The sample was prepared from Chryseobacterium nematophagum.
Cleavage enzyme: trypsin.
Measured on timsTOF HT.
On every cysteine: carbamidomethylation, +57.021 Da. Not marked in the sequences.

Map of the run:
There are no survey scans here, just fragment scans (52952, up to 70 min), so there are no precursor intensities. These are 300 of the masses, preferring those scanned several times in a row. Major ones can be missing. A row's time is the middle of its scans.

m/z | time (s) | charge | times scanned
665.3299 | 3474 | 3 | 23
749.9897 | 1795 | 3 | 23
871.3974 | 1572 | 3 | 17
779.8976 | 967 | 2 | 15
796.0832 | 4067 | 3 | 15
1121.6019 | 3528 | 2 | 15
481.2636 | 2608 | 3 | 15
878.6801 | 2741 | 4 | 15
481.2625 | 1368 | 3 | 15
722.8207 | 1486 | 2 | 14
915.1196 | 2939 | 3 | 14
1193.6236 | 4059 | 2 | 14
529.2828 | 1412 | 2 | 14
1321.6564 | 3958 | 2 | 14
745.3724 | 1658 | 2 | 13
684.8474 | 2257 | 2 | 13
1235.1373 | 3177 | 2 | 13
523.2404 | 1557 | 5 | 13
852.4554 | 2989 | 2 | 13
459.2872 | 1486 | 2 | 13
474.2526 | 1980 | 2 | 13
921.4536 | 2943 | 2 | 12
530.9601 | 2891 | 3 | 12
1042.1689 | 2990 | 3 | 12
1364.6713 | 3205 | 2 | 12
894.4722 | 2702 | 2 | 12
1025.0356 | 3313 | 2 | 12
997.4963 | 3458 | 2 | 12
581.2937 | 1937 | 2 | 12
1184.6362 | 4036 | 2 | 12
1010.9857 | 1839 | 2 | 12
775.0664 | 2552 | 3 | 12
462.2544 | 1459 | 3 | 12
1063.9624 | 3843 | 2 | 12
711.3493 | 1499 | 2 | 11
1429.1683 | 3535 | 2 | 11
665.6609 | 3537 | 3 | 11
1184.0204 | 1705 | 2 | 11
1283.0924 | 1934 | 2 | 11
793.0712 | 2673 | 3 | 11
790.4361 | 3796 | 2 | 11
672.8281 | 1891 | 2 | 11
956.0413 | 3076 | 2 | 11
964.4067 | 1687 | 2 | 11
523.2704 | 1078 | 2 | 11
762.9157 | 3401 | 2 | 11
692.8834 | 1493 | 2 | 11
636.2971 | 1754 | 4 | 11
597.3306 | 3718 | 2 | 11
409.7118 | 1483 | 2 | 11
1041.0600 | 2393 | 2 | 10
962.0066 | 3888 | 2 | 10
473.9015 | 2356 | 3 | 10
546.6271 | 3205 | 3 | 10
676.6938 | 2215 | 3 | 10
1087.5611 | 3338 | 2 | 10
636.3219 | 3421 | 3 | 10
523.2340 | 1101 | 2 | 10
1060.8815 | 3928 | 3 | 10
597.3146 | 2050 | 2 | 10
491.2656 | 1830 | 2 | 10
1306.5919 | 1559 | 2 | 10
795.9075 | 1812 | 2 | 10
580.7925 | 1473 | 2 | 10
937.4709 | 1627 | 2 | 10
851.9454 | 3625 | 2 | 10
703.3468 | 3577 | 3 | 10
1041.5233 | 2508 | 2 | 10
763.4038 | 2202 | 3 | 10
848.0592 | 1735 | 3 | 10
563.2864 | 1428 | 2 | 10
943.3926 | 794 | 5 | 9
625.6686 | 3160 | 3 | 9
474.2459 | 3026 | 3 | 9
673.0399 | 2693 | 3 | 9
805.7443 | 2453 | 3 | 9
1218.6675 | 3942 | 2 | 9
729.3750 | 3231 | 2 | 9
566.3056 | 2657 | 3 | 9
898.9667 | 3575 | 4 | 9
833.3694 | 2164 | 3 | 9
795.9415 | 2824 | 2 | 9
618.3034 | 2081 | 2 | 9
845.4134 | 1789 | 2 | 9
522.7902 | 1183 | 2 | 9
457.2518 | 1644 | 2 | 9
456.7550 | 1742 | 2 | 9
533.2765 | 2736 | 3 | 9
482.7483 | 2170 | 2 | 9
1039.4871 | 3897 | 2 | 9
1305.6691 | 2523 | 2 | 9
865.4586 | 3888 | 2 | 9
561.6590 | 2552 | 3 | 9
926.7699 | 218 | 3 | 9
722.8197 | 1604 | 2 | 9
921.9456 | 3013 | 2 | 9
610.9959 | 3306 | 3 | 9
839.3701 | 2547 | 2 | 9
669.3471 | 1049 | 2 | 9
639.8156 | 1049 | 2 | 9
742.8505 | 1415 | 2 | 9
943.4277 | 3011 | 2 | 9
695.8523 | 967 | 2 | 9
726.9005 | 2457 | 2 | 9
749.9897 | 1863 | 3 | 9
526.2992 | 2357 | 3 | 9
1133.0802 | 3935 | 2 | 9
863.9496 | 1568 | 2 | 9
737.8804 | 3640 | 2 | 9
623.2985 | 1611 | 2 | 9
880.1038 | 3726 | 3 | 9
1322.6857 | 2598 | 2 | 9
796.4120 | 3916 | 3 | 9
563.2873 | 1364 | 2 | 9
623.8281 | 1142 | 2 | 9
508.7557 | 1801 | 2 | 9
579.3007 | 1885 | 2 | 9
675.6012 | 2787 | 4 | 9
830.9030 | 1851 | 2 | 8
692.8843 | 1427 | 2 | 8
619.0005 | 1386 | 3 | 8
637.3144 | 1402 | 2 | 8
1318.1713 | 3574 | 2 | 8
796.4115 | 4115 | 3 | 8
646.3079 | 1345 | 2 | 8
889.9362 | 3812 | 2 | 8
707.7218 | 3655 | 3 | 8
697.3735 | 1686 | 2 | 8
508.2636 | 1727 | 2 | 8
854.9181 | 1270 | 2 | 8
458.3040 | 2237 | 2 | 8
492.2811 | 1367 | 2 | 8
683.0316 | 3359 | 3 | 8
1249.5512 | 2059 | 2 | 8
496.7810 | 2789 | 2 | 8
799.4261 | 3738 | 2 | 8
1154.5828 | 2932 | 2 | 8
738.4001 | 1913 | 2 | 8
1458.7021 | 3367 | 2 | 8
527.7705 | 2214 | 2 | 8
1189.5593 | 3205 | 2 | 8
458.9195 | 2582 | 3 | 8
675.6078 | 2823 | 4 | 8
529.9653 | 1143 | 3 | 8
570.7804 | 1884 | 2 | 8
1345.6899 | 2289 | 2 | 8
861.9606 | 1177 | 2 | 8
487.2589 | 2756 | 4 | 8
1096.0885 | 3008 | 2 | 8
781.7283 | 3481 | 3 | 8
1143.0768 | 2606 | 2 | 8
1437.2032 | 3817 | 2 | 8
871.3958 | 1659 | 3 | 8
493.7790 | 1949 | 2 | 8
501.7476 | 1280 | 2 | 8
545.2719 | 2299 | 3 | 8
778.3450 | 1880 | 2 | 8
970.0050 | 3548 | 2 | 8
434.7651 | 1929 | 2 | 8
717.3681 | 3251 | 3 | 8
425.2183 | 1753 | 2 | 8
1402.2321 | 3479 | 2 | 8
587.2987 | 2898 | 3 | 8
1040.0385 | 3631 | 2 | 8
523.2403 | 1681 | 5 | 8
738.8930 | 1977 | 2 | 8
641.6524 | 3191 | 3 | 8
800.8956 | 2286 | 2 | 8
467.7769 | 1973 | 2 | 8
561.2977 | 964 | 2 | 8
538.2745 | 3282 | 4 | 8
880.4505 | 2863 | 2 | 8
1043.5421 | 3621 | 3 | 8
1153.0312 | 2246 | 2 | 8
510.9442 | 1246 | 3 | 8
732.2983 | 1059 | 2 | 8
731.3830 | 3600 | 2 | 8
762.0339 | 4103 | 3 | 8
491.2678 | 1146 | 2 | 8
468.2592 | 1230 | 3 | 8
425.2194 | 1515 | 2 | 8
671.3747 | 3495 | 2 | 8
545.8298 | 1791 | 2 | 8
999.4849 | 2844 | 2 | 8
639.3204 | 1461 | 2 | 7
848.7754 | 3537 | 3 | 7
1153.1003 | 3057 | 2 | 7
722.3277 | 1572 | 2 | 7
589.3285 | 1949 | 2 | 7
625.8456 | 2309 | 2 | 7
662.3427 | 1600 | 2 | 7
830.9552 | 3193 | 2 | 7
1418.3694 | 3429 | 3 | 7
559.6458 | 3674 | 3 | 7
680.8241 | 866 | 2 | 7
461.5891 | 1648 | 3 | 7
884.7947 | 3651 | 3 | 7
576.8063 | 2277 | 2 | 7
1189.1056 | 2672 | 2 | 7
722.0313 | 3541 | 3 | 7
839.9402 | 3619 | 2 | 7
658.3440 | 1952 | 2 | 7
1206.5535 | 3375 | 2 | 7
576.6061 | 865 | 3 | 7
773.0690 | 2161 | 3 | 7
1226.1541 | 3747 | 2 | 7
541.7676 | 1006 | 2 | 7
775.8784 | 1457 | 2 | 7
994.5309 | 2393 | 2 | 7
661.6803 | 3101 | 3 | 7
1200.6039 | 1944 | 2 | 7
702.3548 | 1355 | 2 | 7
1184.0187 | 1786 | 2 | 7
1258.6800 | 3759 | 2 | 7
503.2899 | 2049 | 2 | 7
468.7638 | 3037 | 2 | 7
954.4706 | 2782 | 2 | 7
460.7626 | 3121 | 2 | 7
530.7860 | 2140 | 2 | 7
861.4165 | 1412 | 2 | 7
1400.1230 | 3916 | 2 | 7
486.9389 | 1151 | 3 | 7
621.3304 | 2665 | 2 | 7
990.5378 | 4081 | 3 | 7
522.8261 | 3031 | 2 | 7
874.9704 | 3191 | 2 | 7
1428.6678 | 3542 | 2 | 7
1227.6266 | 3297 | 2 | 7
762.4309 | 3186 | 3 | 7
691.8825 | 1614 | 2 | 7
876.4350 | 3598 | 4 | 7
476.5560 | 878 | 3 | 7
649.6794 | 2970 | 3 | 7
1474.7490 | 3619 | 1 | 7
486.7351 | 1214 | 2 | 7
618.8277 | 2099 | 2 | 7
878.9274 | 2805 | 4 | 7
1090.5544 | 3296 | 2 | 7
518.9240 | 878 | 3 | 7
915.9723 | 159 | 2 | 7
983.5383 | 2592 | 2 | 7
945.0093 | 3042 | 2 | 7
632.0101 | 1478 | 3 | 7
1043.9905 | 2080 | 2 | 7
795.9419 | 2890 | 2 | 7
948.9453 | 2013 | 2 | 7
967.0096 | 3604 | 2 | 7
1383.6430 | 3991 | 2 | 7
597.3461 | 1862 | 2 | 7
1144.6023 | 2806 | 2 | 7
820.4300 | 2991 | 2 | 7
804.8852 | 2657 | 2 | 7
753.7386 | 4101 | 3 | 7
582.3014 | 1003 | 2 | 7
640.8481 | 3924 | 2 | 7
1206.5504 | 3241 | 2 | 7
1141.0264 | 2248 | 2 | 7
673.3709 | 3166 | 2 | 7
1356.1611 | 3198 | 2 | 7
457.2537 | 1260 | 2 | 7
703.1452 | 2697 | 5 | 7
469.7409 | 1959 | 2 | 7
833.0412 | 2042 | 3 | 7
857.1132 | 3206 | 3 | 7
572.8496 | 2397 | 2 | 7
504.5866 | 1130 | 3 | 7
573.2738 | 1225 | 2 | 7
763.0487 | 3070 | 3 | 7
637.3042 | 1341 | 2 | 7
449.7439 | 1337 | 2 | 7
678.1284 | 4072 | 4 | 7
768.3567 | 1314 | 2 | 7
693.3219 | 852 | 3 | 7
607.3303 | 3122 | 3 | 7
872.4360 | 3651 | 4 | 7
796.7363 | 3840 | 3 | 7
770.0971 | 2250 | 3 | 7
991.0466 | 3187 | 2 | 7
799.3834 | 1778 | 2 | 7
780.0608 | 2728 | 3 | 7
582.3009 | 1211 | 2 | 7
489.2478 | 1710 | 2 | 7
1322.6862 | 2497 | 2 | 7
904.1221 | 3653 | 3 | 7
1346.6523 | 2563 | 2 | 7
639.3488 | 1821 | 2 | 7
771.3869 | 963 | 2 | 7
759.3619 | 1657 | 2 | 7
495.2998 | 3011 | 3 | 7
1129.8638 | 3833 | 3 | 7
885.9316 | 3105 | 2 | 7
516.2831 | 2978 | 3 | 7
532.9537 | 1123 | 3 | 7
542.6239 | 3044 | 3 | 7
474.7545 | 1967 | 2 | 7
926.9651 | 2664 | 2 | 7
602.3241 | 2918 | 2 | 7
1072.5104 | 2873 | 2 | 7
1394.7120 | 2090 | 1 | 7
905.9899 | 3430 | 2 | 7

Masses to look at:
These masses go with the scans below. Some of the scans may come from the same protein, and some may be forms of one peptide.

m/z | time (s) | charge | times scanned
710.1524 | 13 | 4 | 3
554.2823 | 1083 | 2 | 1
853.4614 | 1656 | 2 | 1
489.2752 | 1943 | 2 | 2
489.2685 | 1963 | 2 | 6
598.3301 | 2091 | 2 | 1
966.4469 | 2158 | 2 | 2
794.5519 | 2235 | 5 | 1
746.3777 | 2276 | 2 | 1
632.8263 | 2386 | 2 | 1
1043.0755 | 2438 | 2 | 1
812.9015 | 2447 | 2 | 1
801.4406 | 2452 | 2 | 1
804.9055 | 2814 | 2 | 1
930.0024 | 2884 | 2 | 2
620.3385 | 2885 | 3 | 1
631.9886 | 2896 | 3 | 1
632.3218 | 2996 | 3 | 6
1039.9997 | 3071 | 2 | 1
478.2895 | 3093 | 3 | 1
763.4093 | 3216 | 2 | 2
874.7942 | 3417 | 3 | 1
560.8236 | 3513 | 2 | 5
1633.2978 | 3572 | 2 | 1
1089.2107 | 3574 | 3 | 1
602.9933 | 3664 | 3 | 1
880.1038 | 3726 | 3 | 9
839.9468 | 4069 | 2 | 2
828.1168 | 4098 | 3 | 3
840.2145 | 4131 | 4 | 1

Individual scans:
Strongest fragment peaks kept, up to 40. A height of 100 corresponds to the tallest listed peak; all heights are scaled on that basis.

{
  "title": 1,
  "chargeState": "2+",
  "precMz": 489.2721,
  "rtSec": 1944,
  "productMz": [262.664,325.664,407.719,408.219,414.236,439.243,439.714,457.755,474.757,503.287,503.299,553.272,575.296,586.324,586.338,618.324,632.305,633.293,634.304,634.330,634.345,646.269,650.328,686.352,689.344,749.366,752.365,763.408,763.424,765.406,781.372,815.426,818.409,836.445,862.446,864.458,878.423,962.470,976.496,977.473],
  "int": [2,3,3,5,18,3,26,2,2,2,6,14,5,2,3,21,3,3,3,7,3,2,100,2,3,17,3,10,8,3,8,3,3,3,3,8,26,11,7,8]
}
Peak labels:
* 650.328 = y6
* 553.272 = y5
* 763.408 = y7
* 864.458 = y8
* 633.293 = y6-17
* 325.664 = y6(2+)
ID: LTLPASGYR (confidence 90%)
From: Fibrobacter succinogenes major paralogous domain-containing protein (D1632_14990, A0A3M7L8D6)

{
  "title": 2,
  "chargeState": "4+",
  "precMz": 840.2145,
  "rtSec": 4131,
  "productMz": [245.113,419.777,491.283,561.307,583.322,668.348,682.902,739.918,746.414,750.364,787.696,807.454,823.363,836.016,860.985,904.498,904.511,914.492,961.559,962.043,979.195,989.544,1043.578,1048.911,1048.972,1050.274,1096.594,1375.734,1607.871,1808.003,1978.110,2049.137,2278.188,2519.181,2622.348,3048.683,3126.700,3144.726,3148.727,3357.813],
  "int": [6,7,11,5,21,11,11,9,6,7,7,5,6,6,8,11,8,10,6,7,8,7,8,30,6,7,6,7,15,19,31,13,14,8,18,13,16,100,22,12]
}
Peak labels:
* 3144.726 = y29
* 1978.110 = y18
* 1048.911 = y29(3+)
* 1808.003 = y16
* 2622.348 = y24
* 3126.700 = y29-18
* 1607.871 = y14
* 2049.137 = y19
* 3357.813 = prec
* 668.348 = y6
* 904.498 = y16(2+)
* 739.918 = y13(2+)
* 860.985 = y15(2+)
* 989.544 = y18(2+)
* 1375.734 = y25(2+)
ID: NVPIAIKETIDDAGLSIEDIDKILIHQANAK (confidence 90%)
From: Ketoacyl-ACP synthase III (D1632_08965, A0A3M7LAC9)

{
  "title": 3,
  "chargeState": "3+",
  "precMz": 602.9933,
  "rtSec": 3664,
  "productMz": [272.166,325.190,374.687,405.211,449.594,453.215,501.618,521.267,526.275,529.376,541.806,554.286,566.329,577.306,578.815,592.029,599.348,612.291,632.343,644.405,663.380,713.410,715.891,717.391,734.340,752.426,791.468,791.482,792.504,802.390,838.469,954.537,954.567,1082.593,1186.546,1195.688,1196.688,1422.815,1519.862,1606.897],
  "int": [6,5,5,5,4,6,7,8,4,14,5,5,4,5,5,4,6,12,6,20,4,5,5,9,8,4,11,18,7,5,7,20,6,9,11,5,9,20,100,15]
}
Peak labels:
* 1519.862 = y12
* 644.405 = y5
* 954.537 = y7
* 1422.815 = y11
* 791.482 = y6
* 1606.897 = y13
* 529.376 = y4
* 612.291 = b6
* 1082.593 = y8
* 541.806 = y8(2+)
* 405.211 = int LQY
* 325.190 = int PNI
* 1195.688 = y9
* 566.329 = int PNILQ
ID: EASPNILQYFDILRK (confidence 90%)
From: 4-hydroxy-tetrahydrodipicolinate synthase (dapA, A0A3M7LAL7)

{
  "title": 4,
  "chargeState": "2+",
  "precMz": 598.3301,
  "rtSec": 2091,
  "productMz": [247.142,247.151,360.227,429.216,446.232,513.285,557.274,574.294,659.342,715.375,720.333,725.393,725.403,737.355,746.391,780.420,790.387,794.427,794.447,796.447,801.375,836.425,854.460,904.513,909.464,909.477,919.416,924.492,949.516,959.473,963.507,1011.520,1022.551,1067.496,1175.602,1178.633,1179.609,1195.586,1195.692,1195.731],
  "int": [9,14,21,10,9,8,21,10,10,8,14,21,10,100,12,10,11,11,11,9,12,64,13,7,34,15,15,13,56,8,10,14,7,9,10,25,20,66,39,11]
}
Peak labels:
* 737.355 = y6
* 836.425 = y7
* 949.516 = y8
* 360.227 = b3
* 557.274 = y5-17
* 720.333 = y6-17
* 429.216 = y4-17
* 574.294 = y5
* 446.232 = y4
* 247.142 = b2
ID: VFLVYQQNGK (confidence 99%)
From: M1 family peptidase (D1632_02925, A0A3M7LHB6)

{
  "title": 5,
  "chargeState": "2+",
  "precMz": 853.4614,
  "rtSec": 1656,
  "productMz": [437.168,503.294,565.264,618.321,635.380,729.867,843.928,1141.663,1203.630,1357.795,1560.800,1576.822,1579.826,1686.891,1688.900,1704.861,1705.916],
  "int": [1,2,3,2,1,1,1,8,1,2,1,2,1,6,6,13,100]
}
Peak labels:
* 1705.916 = prec
* 1141.663 = y10
* 565.264 = b5
* 503.294 = y4
* 618.321 = y5
* 437.168 = b4
* 635.380 = y11(2+)
* 1203.630 = b11
ID: GYESKPLLSIDKNNK (confidence 90%)
From: M1 family peptidase (D1632_02925, A0A3M7LHB6)

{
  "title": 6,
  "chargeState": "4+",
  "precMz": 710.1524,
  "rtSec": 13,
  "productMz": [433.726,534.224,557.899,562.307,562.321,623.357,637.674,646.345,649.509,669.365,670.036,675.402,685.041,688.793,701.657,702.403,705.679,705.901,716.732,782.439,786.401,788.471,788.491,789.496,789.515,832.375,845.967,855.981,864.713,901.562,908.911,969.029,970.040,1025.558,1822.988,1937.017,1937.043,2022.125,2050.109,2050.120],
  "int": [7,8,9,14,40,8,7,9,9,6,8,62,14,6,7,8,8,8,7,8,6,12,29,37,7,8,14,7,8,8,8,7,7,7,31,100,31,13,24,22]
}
Peak labels:
* 1937.017 = b18
* 675.402 = y6
* 562.321 = y5
* 1822.988 = b17
* 788.491 = y7
* 2050.109 = b19
* 845.967 = b16-18(2+)
* 2022.125 = a19
* 646.345 = b18(3+)
* 705.901 = prec-17(4+)
* 702.403 = b13(2+)
* 901.562 = y8
* 969.029 = b18(2+)
* 1025.558 = b19(2+)
ID: KVKVEAIGEAHIQASFNNIIISLTNK (confidence 60%)
From: Small ribosomal subunit protein uS11 (rpsK, A0A3M7LEJ6), if the peptide is right

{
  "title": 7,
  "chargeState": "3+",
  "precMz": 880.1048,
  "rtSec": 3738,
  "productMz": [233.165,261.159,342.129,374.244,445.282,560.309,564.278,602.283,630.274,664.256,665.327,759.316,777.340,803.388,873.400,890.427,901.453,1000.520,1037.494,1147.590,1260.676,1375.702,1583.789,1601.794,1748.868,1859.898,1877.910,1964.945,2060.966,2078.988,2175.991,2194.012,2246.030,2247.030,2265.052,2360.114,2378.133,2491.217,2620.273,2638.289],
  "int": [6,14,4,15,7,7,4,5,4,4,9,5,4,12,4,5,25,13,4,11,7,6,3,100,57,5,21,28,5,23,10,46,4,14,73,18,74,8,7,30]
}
Peak labels:
* 1601.794 = y13
* 2378.133 = y20
* 2265.052 = y19
* 1748.868 = y14
* 2194.012 = y18
* 2638.289 = prec
* 1964.945 = y16
* 901.453 = y7
* 2078.988 = y17
* 1877.910 = y15
* 2360.114 = y20-18
* 374.244 = b3
* 2247.030 = y19-18
* 261.159 = b2
* 1000.520 = y8
* 1147.590 = y9
* 2175.991 = y18-18
* 665.327 = y5
* 2491.217 = y21
* 1260.676 = y10
* 560.309 = b5
* 445.282 = b4
* 1375.702 = y11
* 233.165 = a2
* 602.283 = int PEDLF
* 1859.898 = y15-18
* 890.427 = b8
* 2060.966 = y17-18
* 1037.494 = b9
* 873.400 = b8-17
* 564.278 = y4
* 342.129 = int PED
* 1583.789 = y13-18
ID: FLLADNSEFPEDLFVVHTEYPR (confidence 99%)
From: Uncharacterized protein (D1631_12580, A0A3M7TKH7)

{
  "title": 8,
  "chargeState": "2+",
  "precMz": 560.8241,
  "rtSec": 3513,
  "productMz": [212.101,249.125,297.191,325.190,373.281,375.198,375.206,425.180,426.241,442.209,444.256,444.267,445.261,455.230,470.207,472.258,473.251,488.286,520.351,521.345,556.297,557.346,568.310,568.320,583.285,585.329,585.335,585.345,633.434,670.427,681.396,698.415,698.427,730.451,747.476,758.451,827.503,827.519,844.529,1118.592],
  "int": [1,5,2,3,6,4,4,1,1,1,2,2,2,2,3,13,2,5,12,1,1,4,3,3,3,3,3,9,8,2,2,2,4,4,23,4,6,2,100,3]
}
Peak labels:
* 844.529 = y7
* 747.476 = y6
* 472.258 = int FPNL
* 520.351 = y4
* 633.434 = y5
* 827.503 = y7-17
* 373.281 = y3
* 249.125 = a2
* 488.286 = int NLFL
* 698.427 = int PNLFLI
* 375.206 = int NLF
* 730.451 = y6-17
* 470.207 = b4-18
* 583.285 = b5-18
* 212.101 = int PN
ID: EFPNLFLIK (confidence 99%)
From: 4-hydroxy-tetrahydrodipicolinate synthase (dapA, A0A3M7LAL7)

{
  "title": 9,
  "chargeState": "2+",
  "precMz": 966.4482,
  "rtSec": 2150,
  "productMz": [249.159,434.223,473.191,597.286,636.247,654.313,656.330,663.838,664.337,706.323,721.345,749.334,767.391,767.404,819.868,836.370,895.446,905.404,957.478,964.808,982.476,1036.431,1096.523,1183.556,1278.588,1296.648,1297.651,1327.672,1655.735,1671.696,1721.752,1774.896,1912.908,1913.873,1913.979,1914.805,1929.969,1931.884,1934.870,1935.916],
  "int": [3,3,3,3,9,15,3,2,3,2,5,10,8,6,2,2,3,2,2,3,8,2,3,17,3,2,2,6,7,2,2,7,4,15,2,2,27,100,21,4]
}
Peak labels:
* 1931.884 = prec
* 1183.556 = y11
* 654.313 = y6
* 749.334 = b6
* 636.247 = b5
* 982.476 = y9
* 767.391 = y7
* 1655.735 = y15
* 249.159 = a2
* 434.223 = y4
* 895.446 = y8
* 1096.523 = y10
* 1278.588 = b11
* 597.286 = y5
* 1297.651 = y12+i
* 1296.648 = y12
* 836.370 = b7
* 819.868 = y15-17(2+)
ID: YIEDDLSNSQIGYEASK (confidence 99%)
From: Ketoacyl-ACP synthase III (D1632_08965, A0A3M7LAC9)

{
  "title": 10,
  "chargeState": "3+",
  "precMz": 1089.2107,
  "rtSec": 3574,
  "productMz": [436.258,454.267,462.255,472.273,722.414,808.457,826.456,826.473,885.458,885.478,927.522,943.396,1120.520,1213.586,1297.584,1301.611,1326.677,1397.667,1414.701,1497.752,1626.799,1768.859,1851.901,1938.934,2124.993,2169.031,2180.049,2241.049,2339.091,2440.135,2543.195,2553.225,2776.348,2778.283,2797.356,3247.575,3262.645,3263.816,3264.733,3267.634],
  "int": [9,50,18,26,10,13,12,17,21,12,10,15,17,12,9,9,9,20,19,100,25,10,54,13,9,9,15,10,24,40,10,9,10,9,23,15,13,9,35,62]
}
Peak labels:
* 1497.752 = y13
* 1851.901 = y16
* 454.267 = b5-18
* 2440.135 = y22
* 472.273 = b5
* 1626.799 = y14
* 2339.091 = y21
* 1397.667 = y26(2+)
* 1414.701 = b15
* 462.255 = y4
* 1120.520 = y20(2+)
* 826.473 = b9
* 808.457 = b9-18
* 1938.934 = y17
* 885.478 = y7
* 1768.859 = b18
* 927.522 = b10
* 722.414 = y6
* 2776.348 = y26-18
* 2124.993 = y19
* 2553.225 = y23
* 1301.611 = y11
ID: GTVTLPSGLTVDADSPQEPVSDDVYFIVTDK (confidence 90%)
From: 4Fe-4S dicluster domain-containing protein (D1631_10120, A0A3M7LEG3)

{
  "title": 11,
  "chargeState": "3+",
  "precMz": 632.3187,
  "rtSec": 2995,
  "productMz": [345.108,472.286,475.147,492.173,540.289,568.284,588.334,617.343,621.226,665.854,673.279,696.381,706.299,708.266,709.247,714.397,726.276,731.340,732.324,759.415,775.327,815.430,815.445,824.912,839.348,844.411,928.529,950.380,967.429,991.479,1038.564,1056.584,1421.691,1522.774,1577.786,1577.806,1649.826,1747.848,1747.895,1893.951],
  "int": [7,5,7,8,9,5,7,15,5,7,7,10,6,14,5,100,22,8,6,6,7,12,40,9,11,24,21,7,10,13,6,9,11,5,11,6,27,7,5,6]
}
Peak labels:
* 714.397 = y6
* 815.445 = y7
* 726.276 = b6
* 928.529 = y8
* 617.343 = y5
* 708.266 = b6-18
* 967.429 = b8
* 696.381 = y6-18
* 1056.584 = y9
* 492.173 = b4
* 345.108 = int NDD
* 475.147 = b4-17
* 709.247 = b6-17
* 621.226 = b5-18
ID: FNDDFSLQLTPSFVHK (confidence 99%)
From: DUF5777 domain-containing protein (D1631_16825, A0A3M7TK21)

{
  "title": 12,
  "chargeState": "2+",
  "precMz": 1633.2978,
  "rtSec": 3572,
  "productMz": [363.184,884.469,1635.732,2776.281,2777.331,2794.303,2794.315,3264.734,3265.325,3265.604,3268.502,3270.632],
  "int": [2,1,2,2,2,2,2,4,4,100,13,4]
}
Peak labels:
* 3265.604 = prec
* 2777.331 = y26-17
* 2794.315 = y26
* 2776.281 = y26-18
* 363.184 = y3
ID: GTVTLPSGLTVDADSPQEPVSDDVYFIVTDK (confidence 60%)
From: 4Fe-4S dicluster domain-containing protein (D1631_10120, A0A3M7LEG3), if the peptide is right

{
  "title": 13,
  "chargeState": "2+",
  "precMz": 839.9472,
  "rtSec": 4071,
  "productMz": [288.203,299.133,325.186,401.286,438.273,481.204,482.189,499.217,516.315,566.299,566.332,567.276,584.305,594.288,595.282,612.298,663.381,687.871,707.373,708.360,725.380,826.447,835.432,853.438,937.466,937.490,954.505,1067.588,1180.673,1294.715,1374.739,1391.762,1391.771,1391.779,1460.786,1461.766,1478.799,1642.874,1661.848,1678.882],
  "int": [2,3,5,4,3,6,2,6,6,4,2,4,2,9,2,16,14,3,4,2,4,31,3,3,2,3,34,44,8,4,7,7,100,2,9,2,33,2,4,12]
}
Compared with scan 3, this peptide measures about 128.08 Da lighter. Recurring here: scan 3's b6. Shifted by that mass: scan 3's y5 to 516.315 (y4 here), y7 to 826.447 (y6 here), y8 to 954.505 (y7 here), y9 to 1067.588 (y8 here), y11 to 1294.715 (y10 here).
Peak labels:
* 1391.771 = y11
* 1067.588 = y8
* 954.505 = y7
* 1478.799 = y12
* 826.447 = y6
* 612.298 = b6
* 663.381 = y5
* 1678.882 = prec
* 594.288 = b6-18
* 1460.786 = y12-18
* 1180.673 = y9
* 1374.739 = y11-17
* 516.315 = y4
* 499.217 = b5
* 481.204 = b5-18
* 325.186 = int PNI
* 707.373 = b7-18
* 725.380 = b7
* 1294.715 = y10
* 401.286 = y3
* 438.273 = int PNIL
* 687.871 = y11-17(2+)
* 299.133 = int SPN
* 853.438 = b8
* 835.432 = b8-18
* 1461.766 = y12-17
* 708.360 = b7-17
* 584.305 = a6
* 288.203 = y2
* 566.332 = int PNILQ
* 482.189 = b5-17
ID: EASPNILQYFDILR (confidence 99%)
From: 4-hydroxy-tetrahydrodipicolinate synthase (dapA, A0A3M7LAL7)

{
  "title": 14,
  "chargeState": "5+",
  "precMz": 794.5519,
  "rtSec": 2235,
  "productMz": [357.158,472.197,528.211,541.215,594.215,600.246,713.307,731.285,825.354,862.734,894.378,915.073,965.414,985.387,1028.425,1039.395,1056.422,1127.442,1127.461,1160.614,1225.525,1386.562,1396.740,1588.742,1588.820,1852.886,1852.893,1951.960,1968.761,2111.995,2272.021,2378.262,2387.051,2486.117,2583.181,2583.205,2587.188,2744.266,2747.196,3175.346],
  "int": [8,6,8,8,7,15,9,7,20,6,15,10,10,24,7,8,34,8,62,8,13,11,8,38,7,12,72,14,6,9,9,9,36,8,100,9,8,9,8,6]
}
Peak labels:
* 2583.181 = y22
* 1852.893 = y16
* 1127.461 = b10
* 2387.051 = y20
* 1056.422 = b9
* 985.387 = b8
* 825.354 = b7
* 600.246 = b5
* 1951.960 = y17
* 1386.562 = b12
* 915.073 = y23(3+)
* 2272.021 = y19
* 2111.995 = y18
* 2486.117 = y21
* 1396.740 = y12
* 1039.395 = b9-17
* 357.158 = int VCP
* 1160.614 = y10
* 1028.425 = a9
* 731.285 = int PVDCCV
* 594.215 = int PDEDH
ID: GFHEEPQCAAVCPVDCCVPDEDHVESEEALLNKK (confidence 90%)
From: 4Fe-4S dicluster domain-containing protein (D1631_10120, A0A3M7LEG3)

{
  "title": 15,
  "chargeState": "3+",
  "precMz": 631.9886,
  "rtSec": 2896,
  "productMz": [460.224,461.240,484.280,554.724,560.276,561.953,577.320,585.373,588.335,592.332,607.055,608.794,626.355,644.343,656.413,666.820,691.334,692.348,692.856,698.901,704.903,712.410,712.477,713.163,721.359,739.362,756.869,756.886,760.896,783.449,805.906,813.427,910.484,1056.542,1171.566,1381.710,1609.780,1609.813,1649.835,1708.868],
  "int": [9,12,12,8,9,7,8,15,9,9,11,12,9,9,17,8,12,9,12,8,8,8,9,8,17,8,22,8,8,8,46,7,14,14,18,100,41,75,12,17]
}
Peak labels:
* 1381.710 = y12
* 1609.780 = y14
* 756.869 = y13(2+)
* 1171.566 = b11
* 1708.868 = y15
* 1056.542 = y9
* 592.332 = y5
* 560.276 = int PIDFS
ID: GQVPMPIDFSVMTTDKK (confidence 90%)
From: M1 family peptidase (D1632_02925, A0A3M7LHB6)

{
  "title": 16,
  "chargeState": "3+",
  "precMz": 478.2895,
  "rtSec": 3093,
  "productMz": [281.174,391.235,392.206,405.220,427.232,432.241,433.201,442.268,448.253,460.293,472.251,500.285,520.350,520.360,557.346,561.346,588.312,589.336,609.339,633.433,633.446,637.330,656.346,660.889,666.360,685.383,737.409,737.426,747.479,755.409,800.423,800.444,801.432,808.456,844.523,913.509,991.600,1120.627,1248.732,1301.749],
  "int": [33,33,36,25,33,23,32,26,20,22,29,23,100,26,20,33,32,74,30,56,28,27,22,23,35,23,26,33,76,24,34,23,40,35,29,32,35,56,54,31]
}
Against scan 8, this peptide measures about 312.21 Da heavier. Recurring here: scan 8's y4, y5, y6 and y7.
Peak labels:
* 520.350 = y4
* 747.479 = y6
* 589.336 = b5
* 633.433 = y5
* 1120.627 = y9
* 1248.732 = y10
* 392.206 = b7-17(2+)
* 991.600 = y8
* 800.423 = b7
* 913.509 = b8
* 1301.749 = y11-18
* 844.523 = y7
* 442.268 = b4
* 448.253 = b8-18(2+)
ID: LAKEFPNLFLIK (confidence 99%)
From: 4-hydroxy-tetrahydrodipicolinate synthase (dapA, A0A3M7LAL7)

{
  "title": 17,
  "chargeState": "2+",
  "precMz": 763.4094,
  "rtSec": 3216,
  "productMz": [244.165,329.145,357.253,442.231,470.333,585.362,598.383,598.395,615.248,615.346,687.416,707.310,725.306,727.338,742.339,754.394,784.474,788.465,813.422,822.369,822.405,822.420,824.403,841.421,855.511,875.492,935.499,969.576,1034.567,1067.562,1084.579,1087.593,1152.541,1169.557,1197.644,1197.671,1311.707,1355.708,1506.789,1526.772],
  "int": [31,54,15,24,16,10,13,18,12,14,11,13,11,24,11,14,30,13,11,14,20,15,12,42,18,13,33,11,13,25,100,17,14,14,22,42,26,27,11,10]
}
Peak labels:
* 329.145 = b3
* 244.165 = y2
* 784.474 = y6
* 442.231 = b4
* 598.395 = y5
* 855.511 = y7
* 470.333 = y4
* 357.253 = y3
* 754.394 = prec-17(2+)
ID: DVNLNNAWQLIPK at M+1 (confidence 90%)
From: DUF1735 domain-containing protein (D1632_04395, A0A3M7LEB5)

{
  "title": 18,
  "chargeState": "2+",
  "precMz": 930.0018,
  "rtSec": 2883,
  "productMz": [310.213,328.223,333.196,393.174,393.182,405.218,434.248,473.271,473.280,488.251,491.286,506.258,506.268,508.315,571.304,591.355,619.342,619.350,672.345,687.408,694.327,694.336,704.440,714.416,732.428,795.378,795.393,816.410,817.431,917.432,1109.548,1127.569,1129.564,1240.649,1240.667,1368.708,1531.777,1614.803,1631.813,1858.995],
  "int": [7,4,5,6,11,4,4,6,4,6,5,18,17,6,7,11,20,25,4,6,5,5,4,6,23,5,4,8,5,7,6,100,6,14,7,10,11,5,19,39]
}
Peak labels:
* 1127.569 = y9
* 1858.995 = prec
* 732.428 = b6
* 619.342 = b5
* 506.258 = int ITYQ
* 1240.649 = y10
* 1531.777 = y12
* 1368.708 = y11
* 571.304 = y4
* 917.432 = y7
* 310.213 = b3-18
* 393.174 = int TYQ
* 1109.548 = y9-18
* 714.416 = b6-18
* 491.286 = b4
* 694.336 = int PLNMTH
* 333.196 = y2
* 1614.803 = y13-18
* 672.345 = y5
* 434.248 = y3
* 328.223 = b3
* 473.280 = b4-18
ID: IITYQIPLNMTHTWK (confidence 99%)
From: M1 family peptidase (D1632_02925, A0A3M7LHB6)

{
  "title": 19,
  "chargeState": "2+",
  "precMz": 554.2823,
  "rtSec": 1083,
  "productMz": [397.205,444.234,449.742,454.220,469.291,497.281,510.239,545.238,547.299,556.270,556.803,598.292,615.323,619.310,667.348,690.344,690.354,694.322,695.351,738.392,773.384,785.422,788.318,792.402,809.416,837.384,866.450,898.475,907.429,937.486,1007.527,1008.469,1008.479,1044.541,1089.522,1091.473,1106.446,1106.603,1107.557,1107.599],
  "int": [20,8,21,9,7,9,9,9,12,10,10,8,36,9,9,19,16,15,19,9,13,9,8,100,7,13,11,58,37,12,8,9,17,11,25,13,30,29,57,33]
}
Peak labels:
* 792.402 = y6
* 907.429 = y7
* 695.351 = y5
* 1008.479 = y8
* 454.220 = y7(2+)
ID: VTDPYDRNK (confidence 90%)
From: Ketoacyl-ACP synthase III (D1632_08965, A0A3M7LAC9)

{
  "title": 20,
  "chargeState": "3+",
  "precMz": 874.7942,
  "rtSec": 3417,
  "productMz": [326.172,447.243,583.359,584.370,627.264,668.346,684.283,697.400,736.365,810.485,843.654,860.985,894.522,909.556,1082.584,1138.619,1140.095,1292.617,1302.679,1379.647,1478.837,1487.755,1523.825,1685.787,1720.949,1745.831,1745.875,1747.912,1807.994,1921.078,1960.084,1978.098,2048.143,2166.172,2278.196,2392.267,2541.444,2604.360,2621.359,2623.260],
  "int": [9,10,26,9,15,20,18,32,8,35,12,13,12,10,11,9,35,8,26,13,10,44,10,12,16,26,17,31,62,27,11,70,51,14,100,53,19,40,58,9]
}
Relative to scan 2, the neutral mass is about 735.47 Da lighter. Recurring here: scan 2's y6, y15(2+), y16 and y18.
Peak labels:
* 1978.098 = y18
* 1807.994 = y16
* 2392.267 = y22
* 1140.095 = y21(2+)
* 1921.078 = y17
* 668.346 = y6
* 684.283 = b7-18
* 1720.949 = y15
* 627.264 = b6-18
* 860.985 = y15(2+)
* 894.522 = y8
* 1960.084 = y18-18
* 1082.584 = y20(2+)
* 1478.837 = y13
* 326.172 = b3-18
ID: ETIDDAGLSIEDIDKILIHQANAK (confidence 90%)
From: Ketoacyl-ACP synthase III (D1632_08965, A0A3M7LAC9)

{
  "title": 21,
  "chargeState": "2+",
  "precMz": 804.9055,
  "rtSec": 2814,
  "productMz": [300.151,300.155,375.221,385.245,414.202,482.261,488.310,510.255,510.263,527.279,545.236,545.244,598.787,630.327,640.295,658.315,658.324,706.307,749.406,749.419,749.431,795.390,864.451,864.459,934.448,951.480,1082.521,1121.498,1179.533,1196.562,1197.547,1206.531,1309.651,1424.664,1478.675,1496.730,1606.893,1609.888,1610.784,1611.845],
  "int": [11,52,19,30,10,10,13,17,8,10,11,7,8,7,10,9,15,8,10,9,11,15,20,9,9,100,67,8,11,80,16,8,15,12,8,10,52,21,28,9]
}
Peak labels:
* 951.480 = y8
* 1196.562 = y10
* 1082.521 = y9
* 300.155 = b3
* 864.451 = y7
* 375.221 = y3
* 510.255 = b5-17
* 1309.651 = y11
* 658.324 = b6
* 488.310 = y4
* 1424.664 = y12
* 1179.533 = y10-17
* 527.279 = b5
* 414.202 = int ADIN
* 749.419 = y6
* 934.448 = y8-17
* 598.787 = y10(2+)
* 1478.675 = y13-17
* 1121.498 = b10
* 630.327 = a6
ID: IADINMSDNFIEVK (confidence 99%)
From: M1 family peptidase (D1632_02925, A0A3M7LHB6)

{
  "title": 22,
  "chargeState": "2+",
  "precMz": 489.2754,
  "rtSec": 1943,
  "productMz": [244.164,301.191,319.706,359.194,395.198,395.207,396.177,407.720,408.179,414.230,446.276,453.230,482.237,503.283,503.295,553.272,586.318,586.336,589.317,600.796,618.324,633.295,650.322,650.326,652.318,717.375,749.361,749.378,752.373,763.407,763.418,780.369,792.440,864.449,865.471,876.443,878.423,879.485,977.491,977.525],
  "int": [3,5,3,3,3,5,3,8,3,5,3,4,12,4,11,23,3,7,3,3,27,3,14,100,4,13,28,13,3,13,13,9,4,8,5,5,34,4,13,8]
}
Same precursor as scan 1 and at about the same time. The peaks in common include scan 1's y5, y6, y7 and y8.
Peak labels:
* 650.326 = y6
* 553.272 = y5
* 763.407 = y7
* 482.237 = y4
* 864.449 = y8
* 395.207 = y3
* 633.295 = y6-17
ID: LTLPASGYR (confidence 99%)
From: Fibrobacter succinogenes major paralogous domain-containing protein (D1632_14990, A0A3M7L8D6)

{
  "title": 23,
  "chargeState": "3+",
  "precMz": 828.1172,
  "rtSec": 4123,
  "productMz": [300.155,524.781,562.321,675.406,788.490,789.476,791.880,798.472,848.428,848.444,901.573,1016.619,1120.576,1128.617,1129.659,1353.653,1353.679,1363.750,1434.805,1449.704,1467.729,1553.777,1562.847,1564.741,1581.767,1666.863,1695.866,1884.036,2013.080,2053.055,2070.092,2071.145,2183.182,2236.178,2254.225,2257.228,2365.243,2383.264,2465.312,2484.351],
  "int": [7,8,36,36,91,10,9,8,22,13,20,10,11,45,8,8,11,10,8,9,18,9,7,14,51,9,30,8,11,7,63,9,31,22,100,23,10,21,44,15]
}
Peak labels:
* 2254.225 = y21
* 788.490 = y7
* 2070.092 = y19
* 1581.767 = b15
* 562.321 = y5
* 675.406 = y6
* 2183.182 = y20
* 2383.264 = y22
* 901.573 = y8
* 1467.729 = b14
* 1564.741 = b15-17
* 2013.080 = y18
* 1353.679 = b13
* 1363.750 = y12
* 2365.243 = y22-18
* 1449.704 = b14-18
* 1553.777 = a15
* 1129.659 = y10
* 524.781 = b10(2+)
* 1884.036 = y17
* 1434.805 = y13
* 2053.055 = y19-17
* 300.155 = b3
* 1562.847 = y14
ID: VEAIGEAHIQASFNNIIISLTNK (confidence 99%)
From: Small ribosomal subunit protein uS11 (rpsK, A0A3M7LEJ6)

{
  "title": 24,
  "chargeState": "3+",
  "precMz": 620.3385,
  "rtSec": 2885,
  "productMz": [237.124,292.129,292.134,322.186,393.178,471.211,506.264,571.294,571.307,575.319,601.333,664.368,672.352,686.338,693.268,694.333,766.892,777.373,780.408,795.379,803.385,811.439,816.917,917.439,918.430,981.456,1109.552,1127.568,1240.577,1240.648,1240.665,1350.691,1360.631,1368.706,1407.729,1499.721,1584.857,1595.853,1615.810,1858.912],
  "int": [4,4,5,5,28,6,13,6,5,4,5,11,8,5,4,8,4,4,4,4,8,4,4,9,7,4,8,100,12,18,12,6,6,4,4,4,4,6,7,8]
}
The same neutral mass as scan 18, at another charge and at about the same time. Recurring here: that scan's y4, y5, y7, y9, y10 and y11.
Peak labels:
* 1127.568 = y9
* 393.178 = int TYQ
* 1240.648 = y10
* 506.264 = int ITYQ
* 917.439 = y7
* 672.352 = y5
* 803.385 = y6
* 1109.552 = y9-18
* 694.333 = int PLNMTH
* 1615.810 = y13-17
* 1350.691 = y11-18
* 571.294 = y4
* 601.333 = b5-18
* 292.129 = int YQ
* 1368.706 = y11
* 1407.729 = b12-18
* 816.917 = y13(2+)
ID: IITYQIPLNMTHTWK (confidence 99%)
From: M1 family peptidase (D1632_02925, A0A3M7LHB6)

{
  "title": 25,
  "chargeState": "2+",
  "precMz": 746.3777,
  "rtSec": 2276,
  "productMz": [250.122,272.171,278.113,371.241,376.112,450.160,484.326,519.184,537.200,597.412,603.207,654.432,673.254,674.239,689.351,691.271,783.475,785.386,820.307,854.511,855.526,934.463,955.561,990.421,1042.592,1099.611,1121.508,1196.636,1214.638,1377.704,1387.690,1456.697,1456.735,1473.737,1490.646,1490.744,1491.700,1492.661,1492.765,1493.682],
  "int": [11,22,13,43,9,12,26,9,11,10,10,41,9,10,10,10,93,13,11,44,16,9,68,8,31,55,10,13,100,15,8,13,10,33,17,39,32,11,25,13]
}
Peak labels:
* 1214.638 = y12
* 783.475 = y7
* 955.561 = y9
* 1099.611 = y11
* 854.511 = y8
* 371.241 = y3
* 654.432 = y6
* 1042.592 = y10
* 484.326 = y4
* 272.171 = y2
* 1377.704 = y13
* 1196.636 = y12-18
* 278.113 = b2
* 450.160 = b4
* 537.200 = b5
* 820.307 = b8-18
* 250.122 = a2
* 597.412 = y5
* 1121.508 = b11
* 689.351 = y13(2+)
* 691.271 = b7-18
* 519.184 = b5-18
* 376.112 = b3-17
* 990.421 = b10-18
ID: NYDGSTAEGLIVPR (confidence 99%)
From: Fibrobacter succinogenes major paralogous domain-containing protein (D1632_14990, A0A3M7L8D6)

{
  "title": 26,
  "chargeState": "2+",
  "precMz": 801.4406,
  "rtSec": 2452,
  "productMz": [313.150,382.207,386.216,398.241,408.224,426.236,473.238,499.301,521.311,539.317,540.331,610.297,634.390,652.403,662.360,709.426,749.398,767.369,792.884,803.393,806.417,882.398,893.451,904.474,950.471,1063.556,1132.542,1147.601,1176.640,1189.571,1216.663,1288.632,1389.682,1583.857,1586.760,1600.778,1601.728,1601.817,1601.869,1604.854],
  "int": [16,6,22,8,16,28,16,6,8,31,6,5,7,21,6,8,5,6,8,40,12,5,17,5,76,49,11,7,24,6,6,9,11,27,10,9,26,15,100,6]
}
Peak labels:
* 1601.869 = prec
* 950.471 = y9
* 1063.556 = y10
* 539.317 = b5
* 426.236 = b4
* 1176.640 = y11
* 386.216 = y3
* 652.403 = b6
* 893.451 = y8
* 408.224 = b4-18
* 313.150 = b3
* 806.417 = y7
* 398.241 = a4
* 709.426 = b7
* 521.311 = b5-18
* 634.390 = b6-18
* 662.360 = y5
* 1216.663 = b12
* 499.301 = y4
* 749.398 = y6
ID: PNTIIIGSGSYIPNR (confidence 99%)
From: Ketoacyl-ACP synthase III (D1632_08965, A0A3M7LAC9)

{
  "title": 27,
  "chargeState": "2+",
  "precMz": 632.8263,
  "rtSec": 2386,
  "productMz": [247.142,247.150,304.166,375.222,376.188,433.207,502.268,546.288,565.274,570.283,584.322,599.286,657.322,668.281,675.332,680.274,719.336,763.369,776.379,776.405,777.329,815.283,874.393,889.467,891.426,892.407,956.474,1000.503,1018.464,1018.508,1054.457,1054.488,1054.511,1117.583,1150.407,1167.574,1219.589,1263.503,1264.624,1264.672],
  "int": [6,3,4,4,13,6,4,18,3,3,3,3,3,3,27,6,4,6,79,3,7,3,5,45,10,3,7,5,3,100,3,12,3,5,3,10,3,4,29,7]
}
Peak labels:
* 1018.508 = y8
* 776.379 = y6
* 889.467 = y7
* 675.332 = y5
* 546.288 = y4
* 376.188 = b3
* 247.142 = b2
* 433.207 = y3
* 1117.583 = y9
* 1000.503 = y8-18
* 304.166 = y2
* 657.322 = y5-18
ID: FVEITEIEER (confidence 99%)
From: Ketoacyl-ACP synthase III (D1632_08965, A0A3M7LAC9)

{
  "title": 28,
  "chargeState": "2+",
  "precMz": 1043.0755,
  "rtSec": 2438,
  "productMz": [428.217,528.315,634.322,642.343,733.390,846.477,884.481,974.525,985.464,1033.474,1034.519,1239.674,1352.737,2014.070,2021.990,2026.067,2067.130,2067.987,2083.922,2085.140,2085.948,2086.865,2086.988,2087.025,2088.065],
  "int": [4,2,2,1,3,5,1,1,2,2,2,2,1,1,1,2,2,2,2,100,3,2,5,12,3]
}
Peak labels:
* 2085.140 = prec
* 846.477 = b7
* 733.390 = b6
* 1239.674 = y13
* 634.322 = b5
* 528.315 = y5
* 974.525 = b9
* 1352.737 = y14
* 884.481 = y8
ID: INKDYVIGAGGILENPQGVK (confidence 90%)
From: M1 family peptidase (D1632_02925, A0A3M7LHB6)

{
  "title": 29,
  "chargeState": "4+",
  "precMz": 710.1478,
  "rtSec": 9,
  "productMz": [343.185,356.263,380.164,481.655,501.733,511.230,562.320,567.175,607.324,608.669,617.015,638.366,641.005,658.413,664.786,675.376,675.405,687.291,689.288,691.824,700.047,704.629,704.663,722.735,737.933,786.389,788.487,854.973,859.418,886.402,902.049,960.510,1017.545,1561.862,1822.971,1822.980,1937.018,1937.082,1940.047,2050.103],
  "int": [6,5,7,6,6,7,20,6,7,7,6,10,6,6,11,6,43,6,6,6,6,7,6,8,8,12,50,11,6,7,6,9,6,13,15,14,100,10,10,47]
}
Against scan 23, the neutral mass is about 355.23 Da heavier. Recurring here: that scan's y5, y6 and y7. Shifted by that mass: scan 23's b14 to 1822.980 (b17 here), b15 to 1937.018 (b18 here).
Peak labels:
* 1937.018 = b18
* 788.487 = y7
* 2050.103 = b19
* 675.405 = y6
* 562.320 = y5
* 1822.980 = b17
* 1561.862 = b15
* 854.973 = b16(2+)
* 638.366 = b12(2+)
* 960.510 = b18-17(2+)
* 737.933 = b14(2+)
* 356.263 = b3
ID: KVKVEAIGEAHIQASFNNIIISLTNK (confidence 90%)
From: Small ribosomal subunit protein uS11 (rpsK, A0A3M7LEJ6)

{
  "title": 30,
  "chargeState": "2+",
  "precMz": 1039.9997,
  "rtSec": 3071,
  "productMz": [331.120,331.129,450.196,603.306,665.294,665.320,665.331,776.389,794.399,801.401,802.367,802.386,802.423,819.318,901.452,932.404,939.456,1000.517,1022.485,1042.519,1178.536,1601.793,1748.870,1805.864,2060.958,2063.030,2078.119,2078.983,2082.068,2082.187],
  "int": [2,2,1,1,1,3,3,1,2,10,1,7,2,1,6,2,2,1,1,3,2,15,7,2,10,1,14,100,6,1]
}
Relative to scan 7, this peptide measures about 559.31 Da lighter. Recurring here: that scan's y5, y7, y8, y13 and y14.
Peak labels:
* 2078.983 = prec
* 1601.793 = y13
* 801.401 = y13(2+)
* 1748.870 = y14
* 802.386 = y6
* 901.452 = y7
* 665.331 = y5
* 939.456 = y15(2+)
* 1178.536 = b10
* 331.129 = b3
* 932.404 = b8
* 819.318 = b7
* 1000.517 = y8
ID: NSEFPEDLFVVHTEYPR (confidence 99%)
From: Uncharacterized protein (D1631_12580, A0A3M7TKH7)

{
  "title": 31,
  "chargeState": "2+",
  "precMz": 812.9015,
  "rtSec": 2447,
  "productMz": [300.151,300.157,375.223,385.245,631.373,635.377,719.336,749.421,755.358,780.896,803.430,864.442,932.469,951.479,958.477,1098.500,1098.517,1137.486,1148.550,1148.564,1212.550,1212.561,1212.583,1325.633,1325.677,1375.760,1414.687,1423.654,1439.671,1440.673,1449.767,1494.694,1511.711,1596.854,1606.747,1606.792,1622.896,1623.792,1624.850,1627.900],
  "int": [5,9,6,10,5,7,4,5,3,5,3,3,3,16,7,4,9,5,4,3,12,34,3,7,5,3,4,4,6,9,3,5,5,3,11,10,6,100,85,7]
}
Against scan 21, the neutral mass is about 15.99 Da heavier. Shared peaks include scan 21's b3, y3, y6, y7 and y8. Moved by the same mass: that scan's b10 to 1137.486, y9 to 1098.517, y10 to 1212.561, y11 to 1325.633, y12 to 1440.673.
Peak labels:
* 1212.561 = y10
* 951.479 = y8
* 1098.517 = y9
* 300.157 = b3
* 1440.673 = y12
* 635.377 = y5
* 1325.633 = y11
* 375.223 = y3
* 1511.711 = y13
* 780.896 = prec-64(2+)
* 749.421 = y6
* 1494.694 = y13-17
* 1137.486 = b10
* 1414.687 = b13-64
* 1423.654 = y12-17
* 864.442 = y7
* 1148.564 = y10-64
ID: IADINM(+15.99)SDNFIEVK (confidence 99%)
From: M1 family peptidase (D1632_02925, A0A3M7LHB6)

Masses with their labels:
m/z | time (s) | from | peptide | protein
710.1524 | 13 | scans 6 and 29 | KVKVEAIGEAHIQASFNNIIISLTNK | rpsK
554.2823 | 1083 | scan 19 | VTDPYDRNK | Ketoacyl-ACP synthase III (A0A3M7LAC9)
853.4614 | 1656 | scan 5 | GYESKPLLSIDKNNK | M1 family peptidase (A0A3M7LHB6)
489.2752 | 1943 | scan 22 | LTLPASGYR | Fibrobacter succinogenes major paralogous domain-containing protein (A0A3M7L8D6)
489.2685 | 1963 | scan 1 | LTLPASGYR | Fibrobacter succinogenes major paralogous domain-containing protein (A0A3M7L8D6)
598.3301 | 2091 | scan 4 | VFLVYQQNGK | M1 family peptidase (A0A3M7LHB6)
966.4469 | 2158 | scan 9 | YIEDDLSNSQIGYEASK | Ketoacyl-ACP synthase III (A0A3M7LAC9)
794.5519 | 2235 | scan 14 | GFHEEPQCAAVCPVDCCVPDEDHVESEEALLNKK | 4Fe-4S dicluster domain-containing protein (A0A3M7LEG3)
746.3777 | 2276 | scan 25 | NYDGSTAEGLIVPR | Fibrobacter succinogenes major paralogous domain-containing protein (A0A3M7L8D6)
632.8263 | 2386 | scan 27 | FVEITEIEER | Ketoacyl-ACP synthase III (A0A3M7LAC9)
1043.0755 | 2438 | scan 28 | INKDYVIGAGGILENPQGVK | M1 family peptidase (A0A3M7LHB6)
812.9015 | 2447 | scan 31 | IADINM(+15.99)SDNFIEVK | M1 family peptidase (A0A3M7LHB6)
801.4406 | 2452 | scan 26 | PNTIIIGSGSYIPNR | Ketoacyl-ACP synthase III (A0A3M7LAC9)
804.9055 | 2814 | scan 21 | IADINMSDNFIEVK | M1 family peptidase (A0A3M7LHB6)
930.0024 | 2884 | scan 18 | IITYQIPLNMTHTWK | M1 family peptidase (A0A3M7LHB6)
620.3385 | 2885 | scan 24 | IITYQIPLNMTHTWK | M1 family peptidase (A0A3M7LHB6)
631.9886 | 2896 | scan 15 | GQVPMPIDFSVMTTDKK | M1 family peptidase (A0A3M7LHB6)
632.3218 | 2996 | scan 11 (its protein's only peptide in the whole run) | FNDDFSLQLTPSFVHK | DUF5777 domain-containing protein (A0A3M7TK21) (rests on one peptide)
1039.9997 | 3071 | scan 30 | NSEFPEDLFVVHTEYPR | Uncharacterized protein (A0A3M7TKH7)
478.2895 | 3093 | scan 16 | LAKEFPNLFLIK | dapA
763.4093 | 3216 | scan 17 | DVNLNNAWQLIPK at M+1 | DUF1735 domain-containing protein (A0A3M7LEB5)
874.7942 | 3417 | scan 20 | ETIDDAGLSIEDIDKILIHQANAK | Ketoacyl-ACP synthase III (A0A3M7LAC9)
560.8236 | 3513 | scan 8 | EFPNLFLIK | dapA
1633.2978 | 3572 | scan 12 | GTVTLPSGLTVDADSPQEPVSDDVYFIVTDK (uncertain) | 4Fe-4S dicluster domain-containing protein (A0A3M7LEG3), if the peptide is right
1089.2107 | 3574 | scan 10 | GTVTLPSGLTVDADSPQEPVSDDVYFIVTDK | 4Fe-4S dicluster domain-containing protein (A0A3M7LEG3)
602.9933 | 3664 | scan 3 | EASPNILQYFDILRK | dapA
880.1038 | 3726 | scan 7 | FLLADNSEFPEDLFVVHTEYPR | Uncharacterized protein (A0A3M7TKH7)
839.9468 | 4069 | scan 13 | EASPNILQYFDILR | dapA
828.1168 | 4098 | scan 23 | VEAIGEAHIQASFNNIIISLTNK | rpsK
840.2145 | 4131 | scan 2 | NVPIAIKETIDDAGLSIEDIDKILIHQANAK | Ketoacyl-ACP synthase III (A0A3M7LAC9)

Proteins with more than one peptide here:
- Scans 1, 22 and 25: 2 peptides of Fibrobacter succinogenes major paralogous domain-containing protein (D1632_14990, A0A3M7L8D6). These scans cover residues 37-50 and 560-568 of its 623 residues.
- Scans 2, 9, 19, 20, 26 and 27: 6 peptides of Ketoacyl-ACP synthase III (D1632_08965, A0A3M7LAC9). These scans cover residues 2-16, 47-56, 58-74, 168-176 and 245-275 of its 355 residues.
- Scans 3, 8, 13 and 16: 4 peptides of 4-hydroxy-tetrahydrodipicolinate synthase (dapA, A0A3M7LAL7). These scans cover residues 152-178 of its 290 residues.
- Scans 4, 5, 15, 18, 21, 24, 28 and 31: 6 peptides of M1 family peptidase (D1632_02925, A0A3M7LHB6). These scans cover residues 213-247, 281-290, 525-556 and 599-612 of its 612 residues.
- Scans 7 and 30: 2 peptides of Uncharacterized protein (D1631_12580, A0A3M7TKH7). These scans cover residues 6-27 of its 79 residues.
- Scans 10 and 14: 2 peptides of 4Fe-4S dicluster domain-containing protein (D1631_10120, A0A3M7LEG3). These scans cover residues 41-71 and 77-110 of its 116 residues. Scan 12 may belong here too.
- Scans 23 and 29: 2 peptides of Small ribosomal subunit protein uS11 (rpsK, A0A3M7LEJ6). These scans cover residues 12-37 of its 129 residues. Scan 6 may belong here too.